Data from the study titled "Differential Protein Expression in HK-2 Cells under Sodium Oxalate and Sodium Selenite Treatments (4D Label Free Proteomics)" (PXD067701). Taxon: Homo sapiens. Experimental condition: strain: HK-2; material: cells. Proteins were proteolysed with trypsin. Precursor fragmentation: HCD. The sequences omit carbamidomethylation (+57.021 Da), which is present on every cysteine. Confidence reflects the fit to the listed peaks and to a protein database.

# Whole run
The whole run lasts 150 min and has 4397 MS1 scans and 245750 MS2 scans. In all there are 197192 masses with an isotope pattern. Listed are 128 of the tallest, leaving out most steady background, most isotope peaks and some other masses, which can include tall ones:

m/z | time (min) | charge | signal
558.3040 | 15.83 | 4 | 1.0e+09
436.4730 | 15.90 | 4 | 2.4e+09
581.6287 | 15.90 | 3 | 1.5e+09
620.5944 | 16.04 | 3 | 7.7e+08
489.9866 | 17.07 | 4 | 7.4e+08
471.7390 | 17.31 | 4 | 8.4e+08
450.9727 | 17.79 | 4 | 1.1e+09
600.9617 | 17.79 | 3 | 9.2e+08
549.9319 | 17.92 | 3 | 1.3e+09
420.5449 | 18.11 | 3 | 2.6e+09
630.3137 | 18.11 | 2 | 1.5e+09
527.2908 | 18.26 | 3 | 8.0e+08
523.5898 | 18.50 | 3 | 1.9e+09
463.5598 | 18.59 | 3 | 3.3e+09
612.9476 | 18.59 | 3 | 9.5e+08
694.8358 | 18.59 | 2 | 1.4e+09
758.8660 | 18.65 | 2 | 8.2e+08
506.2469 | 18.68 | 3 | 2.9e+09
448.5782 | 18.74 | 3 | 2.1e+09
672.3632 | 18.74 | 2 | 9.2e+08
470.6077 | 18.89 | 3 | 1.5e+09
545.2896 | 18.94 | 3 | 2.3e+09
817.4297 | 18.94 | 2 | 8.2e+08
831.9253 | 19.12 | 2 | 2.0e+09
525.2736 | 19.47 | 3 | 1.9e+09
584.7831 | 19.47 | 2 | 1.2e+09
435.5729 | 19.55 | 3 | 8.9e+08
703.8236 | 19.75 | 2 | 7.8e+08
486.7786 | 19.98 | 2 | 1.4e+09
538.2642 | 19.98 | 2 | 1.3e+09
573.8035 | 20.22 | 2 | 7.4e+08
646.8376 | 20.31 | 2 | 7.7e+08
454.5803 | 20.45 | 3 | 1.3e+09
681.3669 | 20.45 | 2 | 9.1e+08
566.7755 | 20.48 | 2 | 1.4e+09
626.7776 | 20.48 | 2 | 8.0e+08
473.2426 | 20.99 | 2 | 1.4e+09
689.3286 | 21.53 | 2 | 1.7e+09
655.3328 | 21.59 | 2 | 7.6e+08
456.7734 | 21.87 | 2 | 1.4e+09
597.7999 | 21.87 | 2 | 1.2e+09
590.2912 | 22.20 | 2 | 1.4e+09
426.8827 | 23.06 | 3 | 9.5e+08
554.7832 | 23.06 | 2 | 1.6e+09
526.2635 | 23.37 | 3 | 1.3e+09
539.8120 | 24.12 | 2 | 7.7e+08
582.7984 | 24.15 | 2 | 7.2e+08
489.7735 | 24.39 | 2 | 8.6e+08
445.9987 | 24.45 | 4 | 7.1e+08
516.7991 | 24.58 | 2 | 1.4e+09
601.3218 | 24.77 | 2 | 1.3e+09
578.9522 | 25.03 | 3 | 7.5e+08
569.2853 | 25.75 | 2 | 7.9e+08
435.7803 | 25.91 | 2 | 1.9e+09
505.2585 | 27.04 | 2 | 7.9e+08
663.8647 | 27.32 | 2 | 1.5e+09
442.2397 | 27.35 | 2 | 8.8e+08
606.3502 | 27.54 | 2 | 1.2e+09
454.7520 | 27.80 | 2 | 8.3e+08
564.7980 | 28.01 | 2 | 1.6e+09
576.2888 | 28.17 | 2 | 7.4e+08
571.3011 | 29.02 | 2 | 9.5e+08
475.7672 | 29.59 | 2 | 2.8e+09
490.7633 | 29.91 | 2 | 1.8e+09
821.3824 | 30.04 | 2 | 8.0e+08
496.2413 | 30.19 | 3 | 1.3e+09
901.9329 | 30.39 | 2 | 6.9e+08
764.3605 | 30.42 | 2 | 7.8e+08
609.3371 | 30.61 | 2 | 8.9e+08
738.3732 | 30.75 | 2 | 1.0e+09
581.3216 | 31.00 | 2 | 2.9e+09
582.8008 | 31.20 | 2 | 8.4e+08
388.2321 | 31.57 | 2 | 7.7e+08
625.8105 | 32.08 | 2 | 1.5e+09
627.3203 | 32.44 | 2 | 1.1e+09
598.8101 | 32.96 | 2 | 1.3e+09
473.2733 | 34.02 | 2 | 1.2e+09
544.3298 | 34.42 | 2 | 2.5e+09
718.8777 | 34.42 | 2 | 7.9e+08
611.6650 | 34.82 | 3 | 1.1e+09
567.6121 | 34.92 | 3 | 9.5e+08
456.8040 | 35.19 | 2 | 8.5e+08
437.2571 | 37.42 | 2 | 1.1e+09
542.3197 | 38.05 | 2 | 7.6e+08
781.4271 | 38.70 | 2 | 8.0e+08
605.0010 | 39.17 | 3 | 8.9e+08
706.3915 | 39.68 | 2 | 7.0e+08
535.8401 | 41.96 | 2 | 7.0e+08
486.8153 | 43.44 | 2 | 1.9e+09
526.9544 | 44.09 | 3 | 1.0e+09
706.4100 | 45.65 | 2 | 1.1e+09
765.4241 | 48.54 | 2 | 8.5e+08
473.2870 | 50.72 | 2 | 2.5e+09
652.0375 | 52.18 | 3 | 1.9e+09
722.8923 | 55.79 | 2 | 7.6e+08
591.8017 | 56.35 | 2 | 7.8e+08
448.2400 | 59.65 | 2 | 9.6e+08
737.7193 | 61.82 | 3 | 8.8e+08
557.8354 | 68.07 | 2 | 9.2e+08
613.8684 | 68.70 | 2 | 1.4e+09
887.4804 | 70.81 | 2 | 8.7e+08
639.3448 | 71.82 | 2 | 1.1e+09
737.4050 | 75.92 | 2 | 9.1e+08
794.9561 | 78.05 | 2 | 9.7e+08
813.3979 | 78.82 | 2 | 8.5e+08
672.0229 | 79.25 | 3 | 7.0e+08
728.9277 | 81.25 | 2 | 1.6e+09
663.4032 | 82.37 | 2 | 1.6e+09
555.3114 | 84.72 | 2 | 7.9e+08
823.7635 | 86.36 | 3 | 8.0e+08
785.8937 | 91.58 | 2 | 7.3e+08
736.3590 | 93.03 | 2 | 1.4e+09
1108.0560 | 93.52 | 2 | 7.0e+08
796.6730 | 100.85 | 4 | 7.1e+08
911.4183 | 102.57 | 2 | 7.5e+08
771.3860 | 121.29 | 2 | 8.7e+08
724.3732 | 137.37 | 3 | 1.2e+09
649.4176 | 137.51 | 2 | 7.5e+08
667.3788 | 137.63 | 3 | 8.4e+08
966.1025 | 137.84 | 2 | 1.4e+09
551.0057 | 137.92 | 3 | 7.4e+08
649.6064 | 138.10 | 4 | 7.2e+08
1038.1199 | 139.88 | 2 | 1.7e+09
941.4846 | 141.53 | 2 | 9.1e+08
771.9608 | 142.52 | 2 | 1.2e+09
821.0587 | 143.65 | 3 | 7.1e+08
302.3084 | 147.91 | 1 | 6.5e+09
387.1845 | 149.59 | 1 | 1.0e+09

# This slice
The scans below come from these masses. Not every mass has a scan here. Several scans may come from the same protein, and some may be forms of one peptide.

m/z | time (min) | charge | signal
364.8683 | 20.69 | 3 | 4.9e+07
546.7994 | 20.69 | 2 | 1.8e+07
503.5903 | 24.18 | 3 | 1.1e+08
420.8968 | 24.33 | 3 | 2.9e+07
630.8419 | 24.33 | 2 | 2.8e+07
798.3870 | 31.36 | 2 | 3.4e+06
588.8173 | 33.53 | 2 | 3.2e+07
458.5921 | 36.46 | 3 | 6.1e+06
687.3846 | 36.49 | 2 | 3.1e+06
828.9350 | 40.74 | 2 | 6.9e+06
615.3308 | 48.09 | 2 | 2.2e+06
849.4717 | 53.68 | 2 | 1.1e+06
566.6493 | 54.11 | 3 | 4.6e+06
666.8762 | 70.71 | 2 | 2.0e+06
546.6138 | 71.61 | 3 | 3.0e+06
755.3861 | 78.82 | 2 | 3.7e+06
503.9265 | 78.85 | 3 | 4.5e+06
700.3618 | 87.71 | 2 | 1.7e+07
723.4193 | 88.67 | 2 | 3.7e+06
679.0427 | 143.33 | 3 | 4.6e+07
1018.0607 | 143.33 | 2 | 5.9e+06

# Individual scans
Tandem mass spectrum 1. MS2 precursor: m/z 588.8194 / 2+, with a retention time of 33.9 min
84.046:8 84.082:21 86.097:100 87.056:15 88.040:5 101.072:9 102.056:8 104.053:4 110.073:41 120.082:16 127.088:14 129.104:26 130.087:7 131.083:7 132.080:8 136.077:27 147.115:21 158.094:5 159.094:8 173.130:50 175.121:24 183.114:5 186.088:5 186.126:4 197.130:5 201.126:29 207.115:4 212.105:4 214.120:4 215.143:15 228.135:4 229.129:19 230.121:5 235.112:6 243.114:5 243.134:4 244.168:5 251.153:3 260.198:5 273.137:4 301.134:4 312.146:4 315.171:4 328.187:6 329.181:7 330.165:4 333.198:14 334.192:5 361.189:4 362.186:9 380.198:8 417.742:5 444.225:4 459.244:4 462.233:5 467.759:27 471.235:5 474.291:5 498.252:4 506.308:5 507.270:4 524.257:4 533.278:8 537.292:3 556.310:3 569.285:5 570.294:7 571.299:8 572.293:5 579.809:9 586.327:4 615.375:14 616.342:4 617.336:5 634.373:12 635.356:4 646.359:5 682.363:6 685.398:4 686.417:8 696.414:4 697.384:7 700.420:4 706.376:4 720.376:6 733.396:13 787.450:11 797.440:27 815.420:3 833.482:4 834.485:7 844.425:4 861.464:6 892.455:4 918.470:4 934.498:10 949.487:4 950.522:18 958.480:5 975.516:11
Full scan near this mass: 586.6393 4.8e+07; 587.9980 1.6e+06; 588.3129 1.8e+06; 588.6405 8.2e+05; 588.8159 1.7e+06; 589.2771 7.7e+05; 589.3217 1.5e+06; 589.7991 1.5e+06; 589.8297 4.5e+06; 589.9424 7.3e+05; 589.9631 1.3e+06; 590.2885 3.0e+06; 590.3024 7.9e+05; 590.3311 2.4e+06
Matched peaks:
m/z 147.115: y1 +K
m/z 333.198: y2 +W
m/z 462.233: y3 +E
m/z 533.278: y4 +A
m/z 646.359: y5 +L
m/z 733.396: y6 +S
m/z 861.464: y7 +Q
m/z 975.516: y8 +N
m/z 201.126: b2 +SL
m/z 315.171: b3 +N
m/z 129.104: y1-H2O
m/z 130.087: y1-NH3
m/z 444.225: y3-H2O
m/z 844.425: y7-NH3
m/z 958.480: y8-NH3
m/z 183.114: b2-H2O
m/z 173.130: a2
m/z 579.809: p-NH3^2
m/z 84.046: E-H2O immonium
m/z 84.082: K-NH3 immonium
m/z 86.097: L/I immonium
m/z 87.056: N immonium
m/z 101.072: Q immonium
m/z 102.056: E immonium
m/z 159.094: W immonium
Match: SLNQSLAEWK picked at isotope +1 (fairly high, 90%)

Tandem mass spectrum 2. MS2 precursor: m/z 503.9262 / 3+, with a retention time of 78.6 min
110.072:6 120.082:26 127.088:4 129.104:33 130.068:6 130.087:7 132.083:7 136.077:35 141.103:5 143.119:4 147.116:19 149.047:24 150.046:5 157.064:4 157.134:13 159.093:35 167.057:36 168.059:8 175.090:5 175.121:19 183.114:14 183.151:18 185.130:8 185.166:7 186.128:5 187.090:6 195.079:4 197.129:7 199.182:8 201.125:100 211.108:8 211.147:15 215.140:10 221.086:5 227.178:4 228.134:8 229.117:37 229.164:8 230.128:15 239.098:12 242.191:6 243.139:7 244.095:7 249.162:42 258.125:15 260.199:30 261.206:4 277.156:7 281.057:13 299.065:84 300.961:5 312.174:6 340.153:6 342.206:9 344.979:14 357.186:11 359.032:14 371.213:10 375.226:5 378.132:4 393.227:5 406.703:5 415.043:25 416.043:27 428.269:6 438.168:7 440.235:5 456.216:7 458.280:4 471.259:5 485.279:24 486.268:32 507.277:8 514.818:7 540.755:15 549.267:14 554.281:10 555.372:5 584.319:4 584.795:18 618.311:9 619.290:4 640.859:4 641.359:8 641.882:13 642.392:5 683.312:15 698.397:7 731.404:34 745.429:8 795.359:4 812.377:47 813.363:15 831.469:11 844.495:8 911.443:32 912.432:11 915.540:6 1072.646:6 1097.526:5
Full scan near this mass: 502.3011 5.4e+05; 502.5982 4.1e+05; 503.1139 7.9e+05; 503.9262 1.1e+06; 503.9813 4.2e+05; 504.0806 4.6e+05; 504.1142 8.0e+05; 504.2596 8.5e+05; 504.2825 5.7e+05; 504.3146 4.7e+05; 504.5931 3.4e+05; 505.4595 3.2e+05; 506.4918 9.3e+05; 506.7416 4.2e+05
Matched peaks:
m/z 175.121: y1 +R
m/z 312.174: y2 +H
m/z 440.235: y3 +Q
m/z 554.281: y4 +N
m/z 683.312: y5 +E
m/z 812.377: y6 +E
m/z 911.443: y7 +V
m/z 456.216: y7^2
m/z 1097.526: y8 +W
m/z 549.267: y8^2
m/z 584.795: y9^2 +A
m/z 229.117: b2 +DL
m/z 342.206: b3 +L
m/z 698.397: b6 +AWV
m/z 795.359: y6-NH3
m/z 540.755: y8-NH3^2
m/z 211.108: b2-H2O
m/z 201.125: a2
m/z 371.213: internal-LAW
m/z 110.072: H immonium
m/z 159.093: W immonium
Match: DLLAWVEENQHR (high, 99%)

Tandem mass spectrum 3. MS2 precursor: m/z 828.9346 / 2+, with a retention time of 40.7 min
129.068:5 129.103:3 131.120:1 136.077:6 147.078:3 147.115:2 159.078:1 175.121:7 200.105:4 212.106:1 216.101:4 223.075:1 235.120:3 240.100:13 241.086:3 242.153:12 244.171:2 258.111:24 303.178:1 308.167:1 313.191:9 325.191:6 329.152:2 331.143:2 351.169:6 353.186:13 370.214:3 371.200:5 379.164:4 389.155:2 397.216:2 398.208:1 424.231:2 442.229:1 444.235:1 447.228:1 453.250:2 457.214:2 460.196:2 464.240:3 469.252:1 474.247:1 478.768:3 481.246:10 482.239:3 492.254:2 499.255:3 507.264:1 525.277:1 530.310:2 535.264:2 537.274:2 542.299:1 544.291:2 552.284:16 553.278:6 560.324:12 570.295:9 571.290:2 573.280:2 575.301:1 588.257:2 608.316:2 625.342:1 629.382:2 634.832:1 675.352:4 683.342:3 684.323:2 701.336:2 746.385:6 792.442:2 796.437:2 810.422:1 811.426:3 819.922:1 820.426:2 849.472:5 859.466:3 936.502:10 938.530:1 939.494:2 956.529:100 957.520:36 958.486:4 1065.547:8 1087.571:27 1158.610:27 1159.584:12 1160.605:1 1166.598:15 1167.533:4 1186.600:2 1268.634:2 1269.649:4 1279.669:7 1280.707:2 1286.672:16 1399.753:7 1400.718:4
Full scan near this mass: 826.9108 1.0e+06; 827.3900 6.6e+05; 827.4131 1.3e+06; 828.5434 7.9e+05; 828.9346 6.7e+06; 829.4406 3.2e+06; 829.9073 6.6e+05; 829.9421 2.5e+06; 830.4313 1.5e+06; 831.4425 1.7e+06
Matched peaks:
m/z 175.121: y1 +R
m/z 560.324: y5
m/z 675.352: y6 +D
m/z 746.385: y7 +A
m/z 859.466: y8 +L
m/z 956.529: y9 +P
m/z 478.768: y9^2
m/z 1087.571: y10 +M
m/z 544.291: y10^2
m/z 1158.610: y11 +A
m/z 1286.672: y12 +Q
m/z 1399.753: y13 +I
m/z 258.111: b2 +EQ
m/z 371.200: b3 +I
m/z 499.255: b4 +Q
m/z 570.295: b5 +A
m/z 701.336: b6 +M
m/z 938.530: y9-H2O
m/z 939.494: y9-NH3
m/z 571.290: y11-NH3^2
m/z 1269.649: y12-NH3
m/z 634.832: y12-H2O^2
m/z 240.100: b2-H2O
m/z 241.086: b2-NH3
m/z 353.186: b3-H2O
m/z 481.246: b4-H2O
m/z 482.239: b4-NH3
m/z 552.284: b5-H2O
m/z 553.278: b5-NH3
m/z 1167.533: b11-NH3
m/z 542.299: a5
m/z 819.922: p-H2O^2
m/z 820.426: p-NH3^2
m/z 200.105: internal-QA
m/z 216.101: internal-SQ
m/z 242.153: internal-QI
m/z 313.191: internal-IQA
m/z 370.214: internal-QIQ
m/z 397.216: internal-PLAD
m/z 444.235: internal-IQAM
Match: EQIQAMPLADSQAVR (high, 99%)

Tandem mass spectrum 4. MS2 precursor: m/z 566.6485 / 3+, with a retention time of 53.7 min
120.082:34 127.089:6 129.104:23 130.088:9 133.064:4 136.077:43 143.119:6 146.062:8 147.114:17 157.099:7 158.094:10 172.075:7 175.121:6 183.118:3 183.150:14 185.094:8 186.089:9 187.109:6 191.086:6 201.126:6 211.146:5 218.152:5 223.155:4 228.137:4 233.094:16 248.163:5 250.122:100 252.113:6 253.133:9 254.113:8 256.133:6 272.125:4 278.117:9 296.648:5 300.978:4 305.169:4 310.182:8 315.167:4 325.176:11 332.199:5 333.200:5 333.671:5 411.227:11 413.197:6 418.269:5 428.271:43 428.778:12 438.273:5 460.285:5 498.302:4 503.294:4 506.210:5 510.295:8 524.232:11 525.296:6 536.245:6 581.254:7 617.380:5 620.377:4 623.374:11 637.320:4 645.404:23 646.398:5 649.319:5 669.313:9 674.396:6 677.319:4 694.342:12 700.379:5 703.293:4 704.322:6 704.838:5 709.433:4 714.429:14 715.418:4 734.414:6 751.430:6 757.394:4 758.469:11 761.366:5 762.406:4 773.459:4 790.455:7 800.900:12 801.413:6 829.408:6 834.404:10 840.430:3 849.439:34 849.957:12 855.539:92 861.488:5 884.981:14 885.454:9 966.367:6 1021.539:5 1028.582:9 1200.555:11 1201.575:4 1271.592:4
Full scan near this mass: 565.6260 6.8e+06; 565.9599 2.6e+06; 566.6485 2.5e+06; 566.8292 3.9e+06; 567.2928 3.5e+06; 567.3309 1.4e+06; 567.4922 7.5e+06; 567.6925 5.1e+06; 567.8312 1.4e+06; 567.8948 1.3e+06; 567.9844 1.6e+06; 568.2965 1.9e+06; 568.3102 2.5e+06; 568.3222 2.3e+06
Matched peaks:
m/z 147.114: y1 +K
m/z 310.182: y2 +Y
m/z 411.227: y3 +T
m/z 510.295: y4 +V
m/z 623.374: y5 +L
m/z 751.430: y6 +Q
m/z 700.379: y11^2
m/z 186.089: b2 +NA
m/z 834.404: b7
m/z 129.104: y1-H2O
m/z 130.088: y1-NH3
m/z 734.414: y6-NH3
m/z 158.094: a2
m/z 136.077: Y immonium
Match: NAIKDYELQLVTYK (fairly high, 90%)

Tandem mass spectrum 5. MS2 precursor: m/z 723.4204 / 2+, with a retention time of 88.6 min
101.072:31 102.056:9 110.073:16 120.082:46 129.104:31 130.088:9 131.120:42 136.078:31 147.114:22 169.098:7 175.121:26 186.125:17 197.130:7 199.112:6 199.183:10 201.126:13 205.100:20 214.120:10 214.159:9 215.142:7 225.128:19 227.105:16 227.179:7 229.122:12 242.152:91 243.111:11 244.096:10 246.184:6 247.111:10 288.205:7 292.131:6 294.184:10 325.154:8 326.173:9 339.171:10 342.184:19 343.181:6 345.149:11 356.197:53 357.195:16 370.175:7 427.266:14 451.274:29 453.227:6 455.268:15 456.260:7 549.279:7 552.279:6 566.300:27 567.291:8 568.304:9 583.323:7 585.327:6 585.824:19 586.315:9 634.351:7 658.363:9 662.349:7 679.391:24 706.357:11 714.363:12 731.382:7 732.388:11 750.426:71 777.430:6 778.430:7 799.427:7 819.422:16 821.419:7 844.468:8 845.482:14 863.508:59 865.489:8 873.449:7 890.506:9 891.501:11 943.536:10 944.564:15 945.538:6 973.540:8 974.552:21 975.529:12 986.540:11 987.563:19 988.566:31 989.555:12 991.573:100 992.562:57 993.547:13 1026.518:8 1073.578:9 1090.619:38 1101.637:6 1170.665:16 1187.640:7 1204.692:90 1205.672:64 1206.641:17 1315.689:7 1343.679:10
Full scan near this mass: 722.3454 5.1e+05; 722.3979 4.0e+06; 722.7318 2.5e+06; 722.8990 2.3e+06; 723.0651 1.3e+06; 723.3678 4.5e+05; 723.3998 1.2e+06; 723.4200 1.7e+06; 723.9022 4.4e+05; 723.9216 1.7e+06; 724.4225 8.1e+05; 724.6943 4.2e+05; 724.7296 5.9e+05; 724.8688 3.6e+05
Matched peaks:
m/z 175.121: y1 +R
m/z 288.205: y2 +L
m/z 451.274: y3 +Y
m/z 566.300: y4 +D
m/z 679.391: y5 +L
m/z 750.426: y6 +A
m/z 863.508: y7 +I
m/z 991.573: y8 +Q
m/z 1090.619: y9 +V
m/z 1204.692: y10 +N
m/z 242.152: b2 +LQ
m/z 356.197: b3 +N
m/z 455.268: b4 +V
m/z 583.323: b5 +Q
m/z 549.279: y4-NH3
m/z 662.349: y5-NH3
m/z 845.482: y7-H2O
m/z 973.540: y8-H2O
m/z 974.552: y8-NH3
m/z 1187.640: y10-NH3
m/z 1315.689: y11-NH3
m/z 658.363: y11-NH3^2
m/z 225.128: b2-NH3
m/z 339.171: b3-NH3
m/z 214.159: a2
m/z 186.125: internal-NV-CO
m/z 201.126: internal-LD-CO
m/z 214.120: internal-NV
m/z 229.122: internal-LD
m/z 243.111: internal-QN
m/z 342.184: internal-QNV
m/z 101.072: Q immonium
m/z 136.078: Y immonium
Match: LQNVQIALDYLR (high, 99%)

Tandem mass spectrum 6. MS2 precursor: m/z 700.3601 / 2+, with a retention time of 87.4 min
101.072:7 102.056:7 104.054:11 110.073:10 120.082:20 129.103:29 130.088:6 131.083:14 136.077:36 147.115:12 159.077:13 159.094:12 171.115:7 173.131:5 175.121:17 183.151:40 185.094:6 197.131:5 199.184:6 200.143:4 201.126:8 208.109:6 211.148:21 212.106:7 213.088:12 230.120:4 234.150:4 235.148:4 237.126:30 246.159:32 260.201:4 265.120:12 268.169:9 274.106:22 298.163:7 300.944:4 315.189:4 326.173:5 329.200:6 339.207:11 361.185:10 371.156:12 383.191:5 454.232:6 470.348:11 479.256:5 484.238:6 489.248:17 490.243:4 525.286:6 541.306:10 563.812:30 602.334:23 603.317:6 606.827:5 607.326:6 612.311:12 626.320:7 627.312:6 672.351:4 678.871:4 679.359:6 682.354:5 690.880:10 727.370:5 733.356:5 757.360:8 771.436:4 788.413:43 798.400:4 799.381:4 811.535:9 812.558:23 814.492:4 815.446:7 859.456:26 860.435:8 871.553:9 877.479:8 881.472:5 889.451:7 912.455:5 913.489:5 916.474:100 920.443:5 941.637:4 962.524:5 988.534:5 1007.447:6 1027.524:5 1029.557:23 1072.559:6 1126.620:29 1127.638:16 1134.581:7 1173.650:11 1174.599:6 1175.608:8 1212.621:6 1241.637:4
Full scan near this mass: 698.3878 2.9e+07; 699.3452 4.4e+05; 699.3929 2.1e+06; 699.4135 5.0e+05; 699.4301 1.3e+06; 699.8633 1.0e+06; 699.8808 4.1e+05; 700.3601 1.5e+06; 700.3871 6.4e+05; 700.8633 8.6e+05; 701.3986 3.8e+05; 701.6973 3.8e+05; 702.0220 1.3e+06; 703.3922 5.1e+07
Matched peaks:
m/z 175.121: y1 +R
m/z 246.159: y2 +A
m/z 361.185: y3 +D
m/z 489.248: y4 +Q
m/z 602.334: y5 +L
m/z 788.413: y6 +W
m/z 859.456: y7 +A
m/z 916.474: y8 +G
m/z 1029.557: y9 +L
m/z 1126.620: y10 +P
m/z 563.812: y10^2
m/z 1241.637: y11 +D
m/z 159.077: b2 +SA
m/z 274.106: b3 +D
m/z 371.156: b4 +P
m/z 484.238: b5 +L
m/z 612.311: b7 +GA
m/z 798.400: b8 +W
m/z 131.083: a2
m/z 268.169: internal-PLG
m/z 326.173: internal-DPL
m/z 339.207: internal-PLGA
m/z 525.286: internal-PLGAW
m/z 101.072: Q immonium
m/z 159.094: W immonium
Match: SADPLGAWLQDAR (high, 99%)

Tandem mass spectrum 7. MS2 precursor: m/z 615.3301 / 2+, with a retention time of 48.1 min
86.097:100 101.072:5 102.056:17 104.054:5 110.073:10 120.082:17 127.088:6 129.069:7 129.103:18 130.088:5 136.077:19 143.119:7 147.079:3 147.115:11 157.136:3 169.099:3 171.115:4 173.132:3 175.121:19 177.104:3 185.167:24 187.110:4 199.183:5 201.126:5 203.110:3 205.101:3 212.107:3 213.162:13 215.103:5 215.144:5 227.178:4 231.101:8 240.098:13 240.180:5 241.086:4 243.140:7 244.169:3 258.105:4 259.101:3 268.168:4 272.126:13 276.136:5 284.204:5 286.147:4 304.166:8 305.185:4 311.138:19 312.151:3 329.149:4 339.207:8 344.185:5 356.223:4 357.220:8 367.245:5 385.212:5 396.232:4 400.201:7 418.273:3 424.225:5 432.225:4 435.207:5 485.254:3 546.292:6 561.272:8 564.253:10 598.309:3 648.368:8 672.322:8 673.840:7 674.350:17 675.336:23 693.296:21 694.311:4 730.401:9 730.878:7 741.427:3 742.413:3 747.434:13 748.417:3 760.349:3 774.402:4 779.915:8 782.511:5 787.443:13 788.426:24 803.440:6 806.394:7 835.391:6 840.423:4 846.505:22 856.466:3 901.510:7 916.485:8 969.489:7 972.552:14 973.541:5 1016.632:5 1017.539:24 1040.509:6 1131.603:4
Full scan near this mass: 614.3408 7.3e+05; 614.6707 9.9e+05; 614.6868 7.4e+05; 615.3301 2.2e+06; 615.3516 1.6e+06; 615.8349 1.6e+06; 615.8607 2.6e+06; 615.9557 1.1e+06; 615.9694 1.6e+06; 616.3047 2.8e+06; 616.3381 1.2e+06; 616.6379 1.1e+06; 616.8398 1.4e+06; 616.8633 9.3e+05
Matched peaks:
m/z 175.121: y1 +R
m/z 304.166: y2 +E
m/z 546.292: y4 +EI
m/z 675.336: y5 +E
m/z 788.426: y6 +L
m/z 901.510: y7 +L
m/z 972.552: y8 +A
m/z 258.105: b2 +EQ
m/z 329.149: b3 +A
m/z 240.098: b2-H2O
m/z 241.086: b2-NH3
m/z 311.138: b3-H2O
m/z 424.225: b4-H2O
m/z 102.056: a1
m/z 356.223: internal-LLE
m/z 86.097: L/I immonium
m/z 101.072: Q immonium
Match: EQALLEEIER (high, 99%)

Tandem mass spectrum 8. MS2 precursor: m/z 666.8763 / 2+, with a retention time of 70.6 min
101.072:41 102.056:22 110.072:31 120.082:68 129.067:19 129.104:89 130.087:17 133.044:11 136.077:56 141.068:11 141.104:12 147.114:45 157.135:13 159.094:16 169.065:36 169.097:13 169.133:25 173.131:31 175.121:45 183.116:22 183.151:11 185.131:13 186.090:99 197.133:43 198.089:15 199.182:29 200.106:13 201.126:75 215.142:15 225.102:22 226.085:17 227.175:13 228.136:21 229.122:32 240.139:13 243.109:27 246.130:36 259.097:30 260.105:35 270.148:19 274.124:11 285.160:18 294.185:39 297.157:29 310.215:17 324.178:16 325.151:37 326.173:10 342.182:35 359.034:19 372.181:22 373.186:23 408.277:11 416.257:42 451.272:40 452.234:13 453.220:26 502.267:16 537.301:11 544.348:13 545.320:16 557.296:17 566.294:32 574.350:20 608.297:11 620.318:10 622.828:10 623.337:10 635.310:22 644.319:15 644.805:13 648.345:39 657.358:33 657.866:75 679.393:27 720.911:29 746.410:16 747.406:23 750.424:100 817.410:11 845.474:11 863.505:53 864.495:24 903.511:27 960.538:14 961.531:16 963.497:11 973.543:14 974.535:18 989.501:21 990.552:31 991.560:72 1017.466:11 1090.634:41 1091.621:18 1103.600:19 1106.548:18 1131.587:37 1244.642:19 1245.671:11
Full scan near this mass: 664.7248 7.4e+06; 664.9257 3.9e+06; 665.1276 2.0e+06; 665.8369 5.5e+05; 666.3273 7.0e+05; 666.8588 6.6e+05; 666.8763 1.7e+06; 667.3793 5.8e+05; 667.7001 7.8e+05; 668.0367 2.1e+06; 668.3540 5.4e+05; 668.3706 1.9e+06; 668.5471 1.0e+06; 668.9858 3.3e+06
Compared with scan 5, the neutral mass is about 113.09 Da lighter. Shared peaks include scan 5's y1, y3, y4, y5, y6, y7, y8 and y9. Moved by the same mass: scan 5's b3 to 243.109 (b2 here), b4 to 342.182 (b3 here).
Matched peaks:
m/z 175.121: y1 +R
m/z 451.272: y3 +YL
m/z 566.294: y4 +D
m/z 679.393: y5 +L
m/z 750.424: y6 +A
m/z 863.505: y7 +I
m/z 991.560: y8 +Q
m/z 1090.634: y9 +V
m/z 243.109: b2 +QN
m/z 342.182: b3 +V
m/z 845.474: y7-H2O
m/z 973.543: y8-H2O
m/z 974.535: y8-NH3
m/z 537.301: y9-NH3^2
m/z 225.102: b2-H2O
m/z 226.085: b2-NH3
m/z 325.151: b3-NH3
m/z 452.234: b4-H2O
m/z 453.220: b4-NH3
m/z 101.072: a1
m/z 657.866: p-H2O^2
m/z 136.077: Y immonium
Match: QNVQIALDYLR (high, 99%)

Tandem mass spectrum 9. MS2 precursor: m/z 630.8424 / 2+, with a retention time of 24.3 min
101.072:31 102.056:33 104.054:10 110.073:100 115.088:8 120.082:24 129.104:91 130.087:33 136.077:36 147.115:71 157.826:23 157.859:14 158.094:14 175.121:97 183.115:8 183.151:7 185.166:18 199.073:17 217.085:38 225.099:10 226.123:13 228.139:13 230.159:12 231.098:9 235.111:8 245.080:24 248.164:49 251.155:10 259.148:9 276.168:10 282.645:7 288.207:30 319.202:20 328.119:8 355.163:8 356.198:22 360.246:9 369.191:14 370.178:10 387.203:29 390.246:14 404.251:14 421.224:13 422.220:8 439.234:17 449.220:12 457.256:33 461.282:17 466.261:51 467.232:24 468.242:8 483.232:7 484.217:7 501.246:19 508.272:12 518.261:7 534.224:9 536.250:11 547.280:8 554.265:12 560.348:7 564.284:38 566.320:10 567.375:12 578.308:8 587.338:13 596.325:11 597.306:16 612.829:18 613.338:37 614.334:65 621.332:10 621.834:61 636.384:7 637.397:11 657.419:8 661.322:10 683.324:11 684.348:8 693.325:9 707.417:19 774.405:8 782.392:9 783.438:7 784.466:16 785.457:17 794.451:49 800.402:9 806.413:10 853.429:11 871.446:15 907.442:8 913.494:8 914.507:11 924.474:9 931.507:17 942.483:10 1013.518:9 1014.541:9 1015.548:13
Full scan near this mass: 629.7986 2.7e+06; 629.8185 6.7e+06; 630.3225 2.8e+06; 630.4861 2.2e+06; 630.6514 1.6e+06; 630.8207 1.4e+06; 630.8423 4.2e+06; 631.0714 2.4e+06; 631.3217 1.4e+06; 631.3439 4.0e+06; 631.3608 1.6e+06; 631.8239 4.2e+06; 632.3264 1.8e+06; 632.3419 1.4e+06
Matched peaks:
m/z 147.115: y1 +K
m/z 248.164: y2 +T
m/z 319.202: y3 +A
m/z 461.282: y5 +AA
m/z 560.348: y6 +V
m/z 707.417: y7 +F
m/z 794.451: y8 +S
m/z 931.507: y9 +H
m/z 466.261: y9^2
m/z 566.320: y11^2 +SL
m/z 217.085: b2 +ES
m/z 467.232: b4 +LH
m/z 554.265: b5 +S
m/z 800.402: b7 +FV
m/z 871.446: b8 +A
m/z 942.483: b9 +A
m/z 1013.518: b10 +A
m/z 129.104: y1-H2O
m/z 130.087: y1-NH3
m/z 913.494: y9-H2O
m/z 457.256: y9-H2O^2
m/z 199.073: b2-H2O
m/z 449.220: b4-H2O
m/z 536.250: b5-H2O
m/z 683.324: b6-H2O
m/z 782.392: b7-H2O
m/z 853.429: b8-H2O
m/z 924.474: b9-H2O
m/z 102.056: a1
m/z 439.234: a4
m/z 621.834: p-H2O^2
m/z 235.111: internal-SF
m/z 251.155: internal-LH
m/z 110.073: H immonium
m/z 120.082: F immonium
Match: ESLHSFVAAATK (high, 99%)

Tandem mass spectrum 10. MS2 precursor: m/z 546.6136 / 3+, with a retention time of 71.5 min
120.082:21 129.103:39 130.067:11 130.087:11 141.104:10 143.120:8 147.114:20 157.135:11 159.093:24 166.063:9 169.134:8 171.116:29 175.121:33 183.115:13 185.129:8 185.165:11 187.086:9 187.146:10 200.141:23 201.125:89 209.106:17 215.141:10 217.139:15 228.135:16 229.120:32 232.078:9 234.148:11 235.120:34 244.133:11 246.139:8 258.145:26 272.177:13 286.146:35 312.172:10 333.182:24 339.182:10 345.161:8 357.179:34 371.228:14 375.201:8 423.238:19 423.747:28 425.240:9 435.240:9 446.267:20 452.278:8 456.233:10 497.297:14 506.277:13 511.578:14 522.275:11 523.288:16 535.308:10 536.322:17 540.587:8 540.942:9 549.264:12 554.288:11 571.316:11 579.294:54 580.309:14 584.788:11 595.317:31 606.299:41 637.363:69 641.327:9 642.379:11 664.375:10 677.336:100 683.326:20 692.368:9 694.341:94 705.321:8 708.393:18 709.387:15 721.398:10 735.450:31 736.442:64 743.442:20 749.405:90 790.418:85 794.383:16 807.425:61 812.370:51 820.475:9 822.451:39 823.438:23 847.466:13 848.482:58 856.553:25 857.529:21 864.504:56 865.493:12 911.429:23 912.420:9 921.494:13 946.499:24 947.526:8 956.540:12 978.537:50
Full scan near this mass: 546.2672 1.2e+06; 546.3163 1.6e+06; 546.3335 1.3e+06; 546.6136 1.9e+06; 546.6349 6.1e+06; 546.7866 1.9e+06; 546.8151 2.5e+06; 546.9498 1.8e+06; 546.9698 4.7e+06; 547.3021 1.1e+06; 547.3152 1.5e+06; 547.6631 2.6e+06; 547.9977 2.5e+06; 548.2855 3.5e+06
Compared with scan 2, the neutral mass is about 128.06 Da heavier. Recurring here: that scan's y1, y2, y4, y5, y6, y7, y8^2 and y9^2. Shifted by that mass: that scan's b2 to 357.179 (b3 here).
Matched peaks:
m/z 175.121: y1 +R
m/z 312.172: y2 +H
m/z 554.288: y4 +NQ
m/z 683.326: y5 +E
m/z 812.370: y6 +E
m/z 911.429: y7 +V
m/z 549.264: y8^2 +W
m/z 584.788: y9^2 +A
m/z 641.327: y10^2 +L
m/z 357.179: b3 +QDL
m/z 523.288: b5-H2O
m/z 540.942: p-NH3^3
m/z 159.093: W immonium
Match: QDLLAWVEENQHR (fairly high, 90%)

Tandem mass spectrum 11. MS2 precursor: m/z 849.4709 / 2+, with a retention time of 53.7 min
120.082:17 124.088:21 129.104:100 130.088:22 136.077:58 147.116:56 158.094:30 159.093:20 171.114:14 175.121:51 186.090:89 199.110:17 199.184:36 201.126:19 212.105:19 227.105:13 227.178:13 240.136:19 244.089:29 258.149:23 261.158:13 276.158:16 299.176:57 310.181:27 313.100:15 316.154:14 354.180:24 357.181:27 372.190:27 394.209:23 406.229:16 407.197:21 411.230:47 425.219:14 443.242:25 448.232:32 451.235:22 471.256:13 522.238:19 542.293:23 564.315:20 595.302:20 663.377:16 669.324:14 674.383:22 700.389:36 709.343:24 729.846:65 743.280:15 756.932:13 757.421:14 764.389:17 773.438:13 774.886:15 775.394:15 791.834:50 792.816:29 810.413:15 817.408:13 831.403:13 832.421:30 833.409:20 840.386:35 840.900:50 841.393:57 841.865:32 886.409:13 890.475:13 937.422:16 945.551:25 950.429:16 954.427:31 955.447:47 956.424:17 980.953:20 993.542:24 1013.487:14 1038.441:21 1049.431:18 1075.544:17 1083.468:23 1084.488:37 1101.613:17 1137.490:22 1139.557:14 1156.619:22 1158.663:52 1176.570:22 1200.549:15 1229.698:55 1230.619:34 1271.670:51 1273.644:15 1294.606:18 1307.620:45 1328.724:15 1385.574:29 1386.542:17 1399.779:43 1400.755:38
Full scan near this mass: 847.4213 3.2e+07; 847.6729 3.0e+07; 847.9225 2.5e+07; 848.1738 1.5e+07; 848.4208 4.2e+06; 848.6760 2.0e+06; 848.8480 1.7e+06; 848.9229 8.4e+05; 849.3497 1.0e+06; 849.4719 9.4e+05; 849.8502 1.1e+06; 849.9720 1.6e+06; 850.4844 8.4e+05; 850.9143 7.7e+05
The same neutral mass as scan 4, in a different charge state and at about the same time. Recurring here: that scan's b2, y1, y2, y3 and y11^2.
Matched peaks:
m/z 147.116: y1 +K
m/z 310.181: y2 +Y
m/z 411.230: y3 +T
m/z 1156.619: y9
m/z 1271.670: y10 +D
m/z 1399.779: y11 +K
m/z 700.389: y11^2
m/z 756.932: y12^2 +I
m/z 186.090: b2 +NA
m/z 299.176: b3 +I
m/z 542.293: b5 +KD
m/z 1075.544: b9
m/z 129.104: y1-H2O
m/z 130.088: y1-NH3
m/z 394.209: y3-NH3
m/z 158.094: a2
m/z 407.197: internal-KDY
m/z 136.077: Y immonium
Match: NAIKDYELQLVTYK (high, 99%)

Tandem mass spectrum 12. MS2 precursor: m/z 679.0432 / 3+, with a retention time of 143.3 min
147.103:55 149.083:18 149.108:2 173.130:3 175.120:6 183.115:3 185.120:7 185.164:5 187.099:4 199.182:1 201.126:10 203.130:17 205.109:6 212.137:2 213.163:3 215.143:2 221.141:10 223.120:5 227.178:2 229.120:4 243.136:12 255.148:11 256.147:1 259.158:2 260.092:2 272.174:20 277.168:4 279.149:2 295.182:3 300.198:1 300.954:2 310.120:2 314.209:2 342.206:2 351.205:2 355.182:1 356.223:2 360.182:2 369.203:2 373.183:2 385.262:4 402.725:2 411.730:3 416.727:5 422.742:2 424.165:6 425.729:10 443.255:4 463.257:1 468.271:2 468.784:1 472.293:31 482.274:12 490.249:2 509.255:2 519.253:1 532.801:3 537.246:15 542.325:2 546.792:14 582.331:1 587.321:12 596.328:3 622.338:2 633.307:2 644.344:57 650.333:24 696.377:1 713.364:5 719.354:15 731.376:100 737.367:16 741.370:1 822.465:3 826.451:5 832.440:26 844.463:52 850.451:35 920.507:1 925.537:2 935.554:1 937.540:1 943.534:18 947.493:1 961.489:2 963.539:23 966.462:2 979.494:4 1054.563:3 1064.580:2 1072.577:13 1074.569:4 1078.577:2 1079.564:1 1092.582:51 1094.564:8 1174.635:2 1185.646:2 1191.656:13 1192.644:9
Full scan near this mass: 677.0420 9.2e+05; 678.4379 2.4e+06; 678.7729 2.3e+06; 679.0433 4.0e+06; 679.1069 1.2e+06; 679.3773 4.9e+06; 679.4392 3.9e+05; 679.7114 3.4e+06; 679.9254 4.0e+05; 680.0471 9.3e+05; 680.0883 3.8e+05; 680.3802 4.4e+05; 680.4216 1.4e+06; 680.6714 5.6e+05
Matched peaks:
m/z 175.120: y1 +R
m/z 272.174: y2 +P
m/z 385.262: y3 +L
m/z 472.293: y4 +S
m/z 587.321: y5 +D
m/z 644.344: y6 +G
m/z 731.376: y7 +S
m/z 844.463: y8 +L
m/z 943.534: y9 +V
m/z 1072.577: y10 +E
m/z 310.120: b3 +DGH
m/z 424.165: b4 +N
m/z 537.246: b5 +L
m/z 650.333: b6 +I
m/z 737.367: b7 +S
m/z 850.451: b8 +L
m/z 425.729: b8^2
m/z 963.539: b9 +L
m/z 482.274: b9^2
m/z 1092.582: b10 +E
m/z 546.792: b10^2
m/z 1191.656: b11 +V
m/z 596.328: b11^2
m/z 255.148: y2-NH3
m/z 713.364: y7-H2O
m/z 826.451: y8-H2O
m/z 1054.563: y10-H2O
m/z 633.307: b6-NH3
m/z 719.354: b7-H2O
m/z 360.182: b7-H2O^2
m/z 832.440: b8-H2O
m/z 416.727: b8-H2O^2
m/z 1074.569: b10-H2O
m/z 1174.635: b11-NH3
m/z 509.255: a5
m/z 622.338: a6
m/z 1064.580: a10
m/z 173.130: internal-IS-CO
m/z 183.115: internal-IS-H2O
m/z 199.182: internal-LI-CO
m/z 201.126: internal-IS
m/z 213.163: internal-VL
m/z 215.143: internal-LE-CO
m/z 227.178: internal-LI
m/z 229.120: internal-EV
m/z 243.136: internal-LE
m/z 260.092: internal-SGD
m/z 300.198: internal-VLS
m/z 314.209: internal-LIS
m/z 342.206: internal-LEV
m/z 356.223: internal-LLE
m/z 443.255: internal-SLLE
Match: DGHNLISLLEVLSGDSLPR (high, 99%)

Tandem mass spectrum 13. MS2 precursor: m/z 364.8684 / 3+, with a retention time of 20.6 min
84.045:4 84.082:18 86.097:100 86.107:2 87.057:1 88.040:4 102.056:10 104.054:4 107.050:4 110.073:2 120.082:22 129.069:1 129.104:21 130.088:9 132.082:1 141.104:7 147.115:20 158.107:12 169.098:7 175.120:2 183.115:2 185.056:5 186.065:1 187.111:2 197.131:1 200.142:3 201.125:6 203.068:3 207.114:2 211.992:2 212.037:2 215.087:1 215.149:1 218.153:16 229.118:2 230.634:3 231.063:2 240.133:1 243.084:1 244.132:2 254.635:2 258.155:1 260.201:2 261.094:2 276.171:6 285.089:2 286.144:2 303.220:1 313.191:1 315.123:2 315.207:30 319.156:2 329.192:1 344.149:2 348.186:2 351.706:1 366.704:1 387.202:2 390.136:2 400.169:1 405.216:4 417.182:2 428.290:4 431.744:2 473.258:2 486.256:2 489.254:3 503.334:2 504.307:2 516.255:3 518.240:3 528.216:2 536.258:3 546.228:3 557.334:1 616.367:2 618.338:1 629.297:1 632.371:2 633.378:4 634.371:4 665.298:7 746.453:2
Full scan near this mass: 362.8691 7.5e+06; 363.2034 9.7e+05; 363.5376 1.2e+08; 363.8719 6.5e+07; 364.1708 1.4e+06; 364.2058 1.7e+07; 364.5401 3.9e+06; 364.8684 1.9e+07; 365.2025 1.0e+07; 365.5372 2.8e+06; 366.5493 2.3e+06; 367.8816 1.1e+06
Matched peaks:
m/z 147.115: y1 +K
m/z 218.153: y2 +A
m/z 315.207: y3 +P
m/z 158.107: y3^2
m/z 428.290: y4 +L
m/z 557.334: y5 +E
m/z 473.258: y8^2 +KEM
m/z 276.171: b2 +FK
m/z 405.216: b3 +E
m/z 536.258: b4 +M
m/z 665.298: b5 +E
m/z 129.104: y1-H2O
m/z 130.088: y1-NH3
m/z 200.142: y2-H2O
m/z 201.125: y2-NH3
m/z 387.202: b3-H2O
m/z 518.240: b4-H2O
m/z 141.104: internal-PA-CO
m/z 169.098: internal-PA
m/z 261.094: internal-EM
m/z 390.136: internal-EME
m/z 84.045: E-H2O immonium
m/z 84.082: K-NH3 immonium
m/z 86.097: L/I immonium
m/z 102.056: E immonium
m/z 104.054: M immonium
m/z 120.082: F immonium
Match: FKEMELPAK (high, 99%)

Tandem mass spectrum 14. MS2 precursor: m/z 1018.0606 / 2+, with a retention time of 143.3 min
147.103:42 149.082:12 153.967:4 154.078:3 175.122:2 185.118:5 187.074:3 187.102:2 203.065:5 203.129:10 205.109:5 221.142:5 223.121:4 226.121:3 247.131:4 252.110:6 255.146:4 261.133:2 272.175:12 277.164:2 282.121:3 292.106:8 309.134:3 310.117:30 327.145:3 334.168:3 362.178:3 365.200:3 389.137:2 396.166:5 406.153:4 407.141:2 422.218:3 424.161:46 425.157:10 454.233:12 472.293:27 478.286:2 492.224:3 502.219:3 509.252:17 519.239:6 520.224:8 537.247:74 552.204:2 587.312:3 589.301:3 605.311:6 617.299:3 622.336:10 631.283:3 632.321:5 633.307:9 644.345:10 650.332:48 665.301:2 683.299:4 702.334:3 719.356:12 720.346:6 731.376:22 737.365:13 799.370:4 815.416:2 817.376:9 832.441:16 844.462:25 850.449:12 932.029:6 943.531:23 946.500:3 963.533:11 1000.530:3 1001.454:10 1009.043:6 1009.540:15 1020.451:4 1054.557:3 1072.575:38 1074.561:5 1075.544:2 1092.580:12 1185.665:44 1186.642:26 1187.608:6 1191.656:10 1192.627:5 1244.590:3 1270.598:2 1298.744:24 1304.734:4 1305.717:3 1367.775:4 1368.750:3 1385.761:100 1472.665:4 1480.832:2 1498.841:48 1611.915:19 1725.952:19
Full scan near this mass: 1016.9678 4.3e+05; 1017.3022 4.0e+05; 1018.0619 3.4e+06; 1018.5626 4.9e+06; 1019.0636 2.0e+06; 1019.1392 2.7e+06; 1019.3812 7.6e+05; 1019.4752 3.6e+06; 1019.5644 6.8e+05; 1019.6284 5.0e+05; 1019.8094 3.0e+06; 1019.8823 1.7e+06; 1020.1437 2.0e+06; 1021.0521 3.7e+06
Same neutral mass as scan 12, in a different charge state and at about the same time. Shared peaks include that scan's y1, y2, y4, y6, y7, y8, y9 and y10.
Matched peaks:
m/z 175.122: y1 +R
m/z 272.175: y2 +P
m/z 472.293: y4 +SL
m/z 644.345: y6 +GD
m/z 731.376: y7 +S
m/z 844.462: y8 +L
m/z 943.531: y9 +V
m/z 1072.575: y10 +E
m/z 1185.665: y11 +L
m/z 1298.744: y12 +L
m/z 932.029: y17^2
m/z 310.117: b3 +DGH
m/z 424.161: b4 +N
m/z 537.247: b5 +L
m/z 650.332: b6 +I
m/z 737.365: b7 +S
m/z 850.449: b8 +L
m/z 963.533: b9 +L
m/z 1092.580: b10 +E
m/z 1191.656: b11 +V
m/z 1304.734: b12 +L
m/z 255.146: y2-NH3
m/z 1054.557: y10-H2O
m/z 1367.775: y13-H2O
m/z 1368.750: y13-NH3
m/z 292.106: b3-H2O
m/z 406.153: b4-H2O
m/z 519.239: b5-H2O
m/z 520.224: b5-NH3
m/z 632.321: b6-H2O
m/z 633.307: b6-NH3
m/z 719.356: b7-H2O
m/z 832.441: b8-H2O
m/z 946.500: b9-NH3
m/z 1074.561: b10-H2O
m/z 1075.544: b10-NH3
m/z 282.121: a3
m/z 396.166: a4
m/z 509.252: a5
m/z 622.336: a6
m/z 1009.043: p-H2O^2
m/z 1009.540: p-NH3^2
m/z 252.110: internal-HN
m/z 309.134: internal-GHN
m/z 422.218: internal-GHNL
m/z 478.286: internal-HNLI
Match: DGHNLISLLEVLSGDSLPR (high, 99%)

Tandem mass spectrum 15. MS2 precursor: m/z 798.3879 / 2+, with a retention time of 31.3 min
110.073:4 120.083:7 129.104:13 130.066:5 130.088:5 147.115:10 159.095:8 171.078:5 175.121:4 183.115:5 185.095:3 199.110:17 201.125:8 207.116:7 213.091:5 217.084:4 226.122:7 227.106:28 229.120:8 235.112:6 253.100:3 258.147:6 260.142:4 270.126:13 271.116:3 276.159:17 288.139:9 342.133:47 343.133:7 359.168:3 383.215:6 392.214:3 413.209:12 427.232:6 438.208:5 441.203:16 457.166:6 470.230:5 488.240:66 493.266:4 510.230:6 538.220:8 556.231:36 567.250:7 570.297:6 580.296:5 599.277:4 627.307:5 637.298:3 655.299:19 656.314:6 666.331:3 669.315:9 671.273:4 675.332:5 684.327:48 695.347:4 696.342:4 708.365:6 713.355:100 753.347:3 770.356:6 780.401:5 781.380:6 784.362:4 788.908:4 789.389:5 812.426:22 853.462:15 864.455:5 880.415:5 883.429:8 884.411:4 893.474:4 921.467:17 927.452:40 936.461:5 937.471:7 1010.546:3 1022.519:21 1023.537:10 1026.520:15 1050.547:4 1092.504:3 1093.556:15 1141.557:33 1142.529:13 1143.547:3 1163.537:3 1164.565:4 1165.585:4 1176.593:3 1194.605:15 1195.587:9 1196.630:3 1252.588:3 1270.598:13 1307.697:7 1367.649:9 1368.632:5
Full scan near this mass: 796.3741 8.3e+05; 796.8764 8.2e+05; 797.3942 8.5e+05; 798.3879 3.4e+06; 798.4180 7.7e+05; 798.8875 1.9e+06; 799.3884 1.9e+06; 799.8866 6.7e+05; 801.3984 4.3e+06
Matched peaks:
m/z 147.115: y1 +K
m/z 276.159: y2 +E
m/z 488.240: y4 +PD
m/z 713.355: y6 +PQ
m/z 812.426: y7 +V
m/z 927.452: y8 +D
m/z 1026.520: y9 +V
m/z 1141.557: y10 +D
m/z 1270.598: y11 +E
m/z 1367.649: y12 +P
m/z 684.327: y12^2
m/z 229.120: b2 +LD
m/z 669.315: b6
m/z 129.104: y1-H2O
m/z 130.088: y1-NH3
m/z 258.147: y2-H2O
m/z 470.230: y4-H2O
m/z 599.277: y5-NH3
m/z 695.347: y6-H2O
m/z 1252.588: y11-H2O
m/z 675.332: y12-H2O^2
m/z 201.125: a2
m/z 789.389: p-H2O^2
m/z 185.095: internal-DP-CO
m/z 199.110: internal-PE-CO
m/z 213.091: internal-DP
m/z 226.122: internal-PQ
m/z 227.106: internal-PE
m/z 342.133: internal-DPE
m/z 441.203: internal-PEDV
m/z 556.231: internal-PEDVD
m/z 567.250: internal-PQPDE
m/z 655.299: internal-PEDVDV
Match: LDPEDVDVPQPDEK (high, 99%)

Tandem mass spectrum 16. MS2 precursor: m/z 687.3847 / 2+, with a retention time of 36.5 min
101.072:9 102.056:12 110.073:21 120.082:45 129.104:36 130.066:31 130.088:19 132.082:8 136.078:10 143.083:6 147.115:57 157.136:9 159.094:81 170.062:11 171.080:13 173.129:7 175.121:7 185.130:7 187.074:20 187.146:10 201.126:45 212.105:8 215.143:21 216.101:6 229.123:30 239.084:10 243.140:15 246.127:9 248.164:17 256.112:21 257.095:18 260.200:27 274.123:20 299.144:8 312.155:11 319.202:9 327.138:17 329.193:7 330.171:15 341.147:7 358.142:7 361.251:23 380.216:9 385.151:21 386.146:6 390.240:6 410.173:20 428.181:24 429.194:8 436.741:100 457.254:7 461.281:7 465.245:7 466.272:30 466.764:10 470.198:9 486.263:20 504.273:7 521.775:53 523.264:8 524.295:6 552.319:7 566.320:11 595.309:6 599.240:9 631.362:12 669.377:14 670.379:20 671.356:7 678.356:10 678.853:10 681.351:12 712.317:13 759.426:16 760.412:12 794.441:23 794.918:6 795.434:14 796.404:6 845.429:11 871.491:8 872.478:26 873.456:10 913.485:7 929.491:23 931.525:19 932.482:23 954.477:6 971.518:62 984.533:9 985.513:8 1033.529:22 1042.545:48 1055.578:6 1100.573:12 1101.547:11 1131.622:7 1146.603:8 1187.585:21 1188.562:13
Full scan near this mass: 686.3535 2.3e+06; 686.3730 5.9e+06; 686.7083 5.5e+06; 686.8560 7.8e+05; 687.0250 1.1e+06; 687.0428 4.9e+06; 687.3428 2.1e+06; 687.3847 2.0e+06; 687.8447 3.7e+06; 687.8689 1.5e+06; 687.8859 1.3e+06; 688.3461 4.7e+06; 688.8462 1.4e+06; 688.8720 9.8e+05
Relative to scan 9, the neutral mass is about 113.08 Da heavier. The peaks in common include that scan's y1, y2, y3, y5, y8, y9 and y11^2. Shifted by that mass: that scan's b2 to 330.171 (b3 here), b7 to 913.485 (b8 here), b8 to 984.533 (b9 here), b9 to 1055.578 (b10 here).
Matched peaks:
m/z 147.115: y1 +K
m/z 248.164: y2 +T
m/z 319.202: y3 +A
m/z 390.240: y4 +A
m/z 461.281: y5 +A
m/z 794.441: y8 +SFV
m/z 931.525: y9 +H
m/z 1131.622: y11 +SL
m/z 566.320: y11^2
m/z 243.140: b2 +LE
m/z 330.171: b3 +S
m/z 913.485: b8
m/z 984.533: b9 +A
m/z 1055.578: b10 +A
m/z 129.104: y1-H2O
m/z 130.088: y1-NH3
m/z 457.254: y9-H2O^2
m/z 312.155: b3-H2O
m/z 796.404: b7-H2O
m/z 215.143: a2
m/z 102.056: E immonium
m/z 110.073: H immonium
m/z 120.082: F immonium
Match: LESLHSFVAAATK (high, 99%)

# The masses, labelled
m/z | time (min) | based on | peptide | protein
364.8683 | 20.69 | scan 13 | FKEMELPAK | PLEC
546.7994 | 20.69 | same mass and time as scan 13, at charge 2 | FKEMELPAK | PLEC
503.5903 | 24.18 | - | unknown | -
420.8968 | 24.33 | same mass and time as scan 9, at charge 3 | ESLHSFVAAATK | PLEC
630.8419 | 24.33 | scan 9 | ESLHSFVAAATK | PLEC
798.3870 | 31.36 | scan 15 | LDPEDVDVPQPDEK | PLEC
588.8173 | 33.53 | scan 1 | SLNQSLAEWK picked at isotope +1 | -
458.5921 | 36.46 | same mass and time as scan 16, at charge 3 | LESLHSFVAAATK | PLEC
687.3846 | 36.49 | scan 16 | LESLHSFVAAATK | PLEC
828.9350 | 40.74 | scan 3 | EQIQAMPLADSQAVR | PLEC
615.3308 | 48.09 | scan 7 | EQALLEEIER | PLEC
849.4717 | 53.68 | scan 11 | NAIKDYELQLVTYK | PLEC
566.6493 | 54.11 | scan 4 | NAIKDYELQLVTYK | PLEC
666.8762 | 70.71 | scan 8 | QNVQIALDYLR | PLEC
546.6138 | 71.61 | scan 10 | QDLLAWVEENQHR | PLEC
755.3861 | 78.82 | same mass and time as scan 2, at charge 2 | DLLAWVEENQHR | PLEC
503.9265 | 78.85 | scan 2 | DLLAWVEENQHR | PLEC
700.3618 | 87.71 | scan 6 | SADPLGAWLQDAR | PLEC
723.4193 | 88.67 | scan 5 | LQNVQIALDYLR | PLEC
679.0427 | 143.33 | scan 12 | DGHNLISLLEVLSGDSLPR | PLEC
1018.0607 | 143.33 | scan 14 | DGHNLISLLEVLSGDSLPR | PLEC

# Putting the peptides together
- Scans 2, 3, 4, 5, 6, 7, 8, 9, 10, 11, 12, 13, 14, 15 and 16: 13 peptides of Plectin (PLEC, Q15149). These scans cover residues 209-227, 237-248, 373-386, 461-469, 663-675, 752-764, 1352-1364, 1368-1382, 1388-1397 and 1414-1427 of its 4684 residues.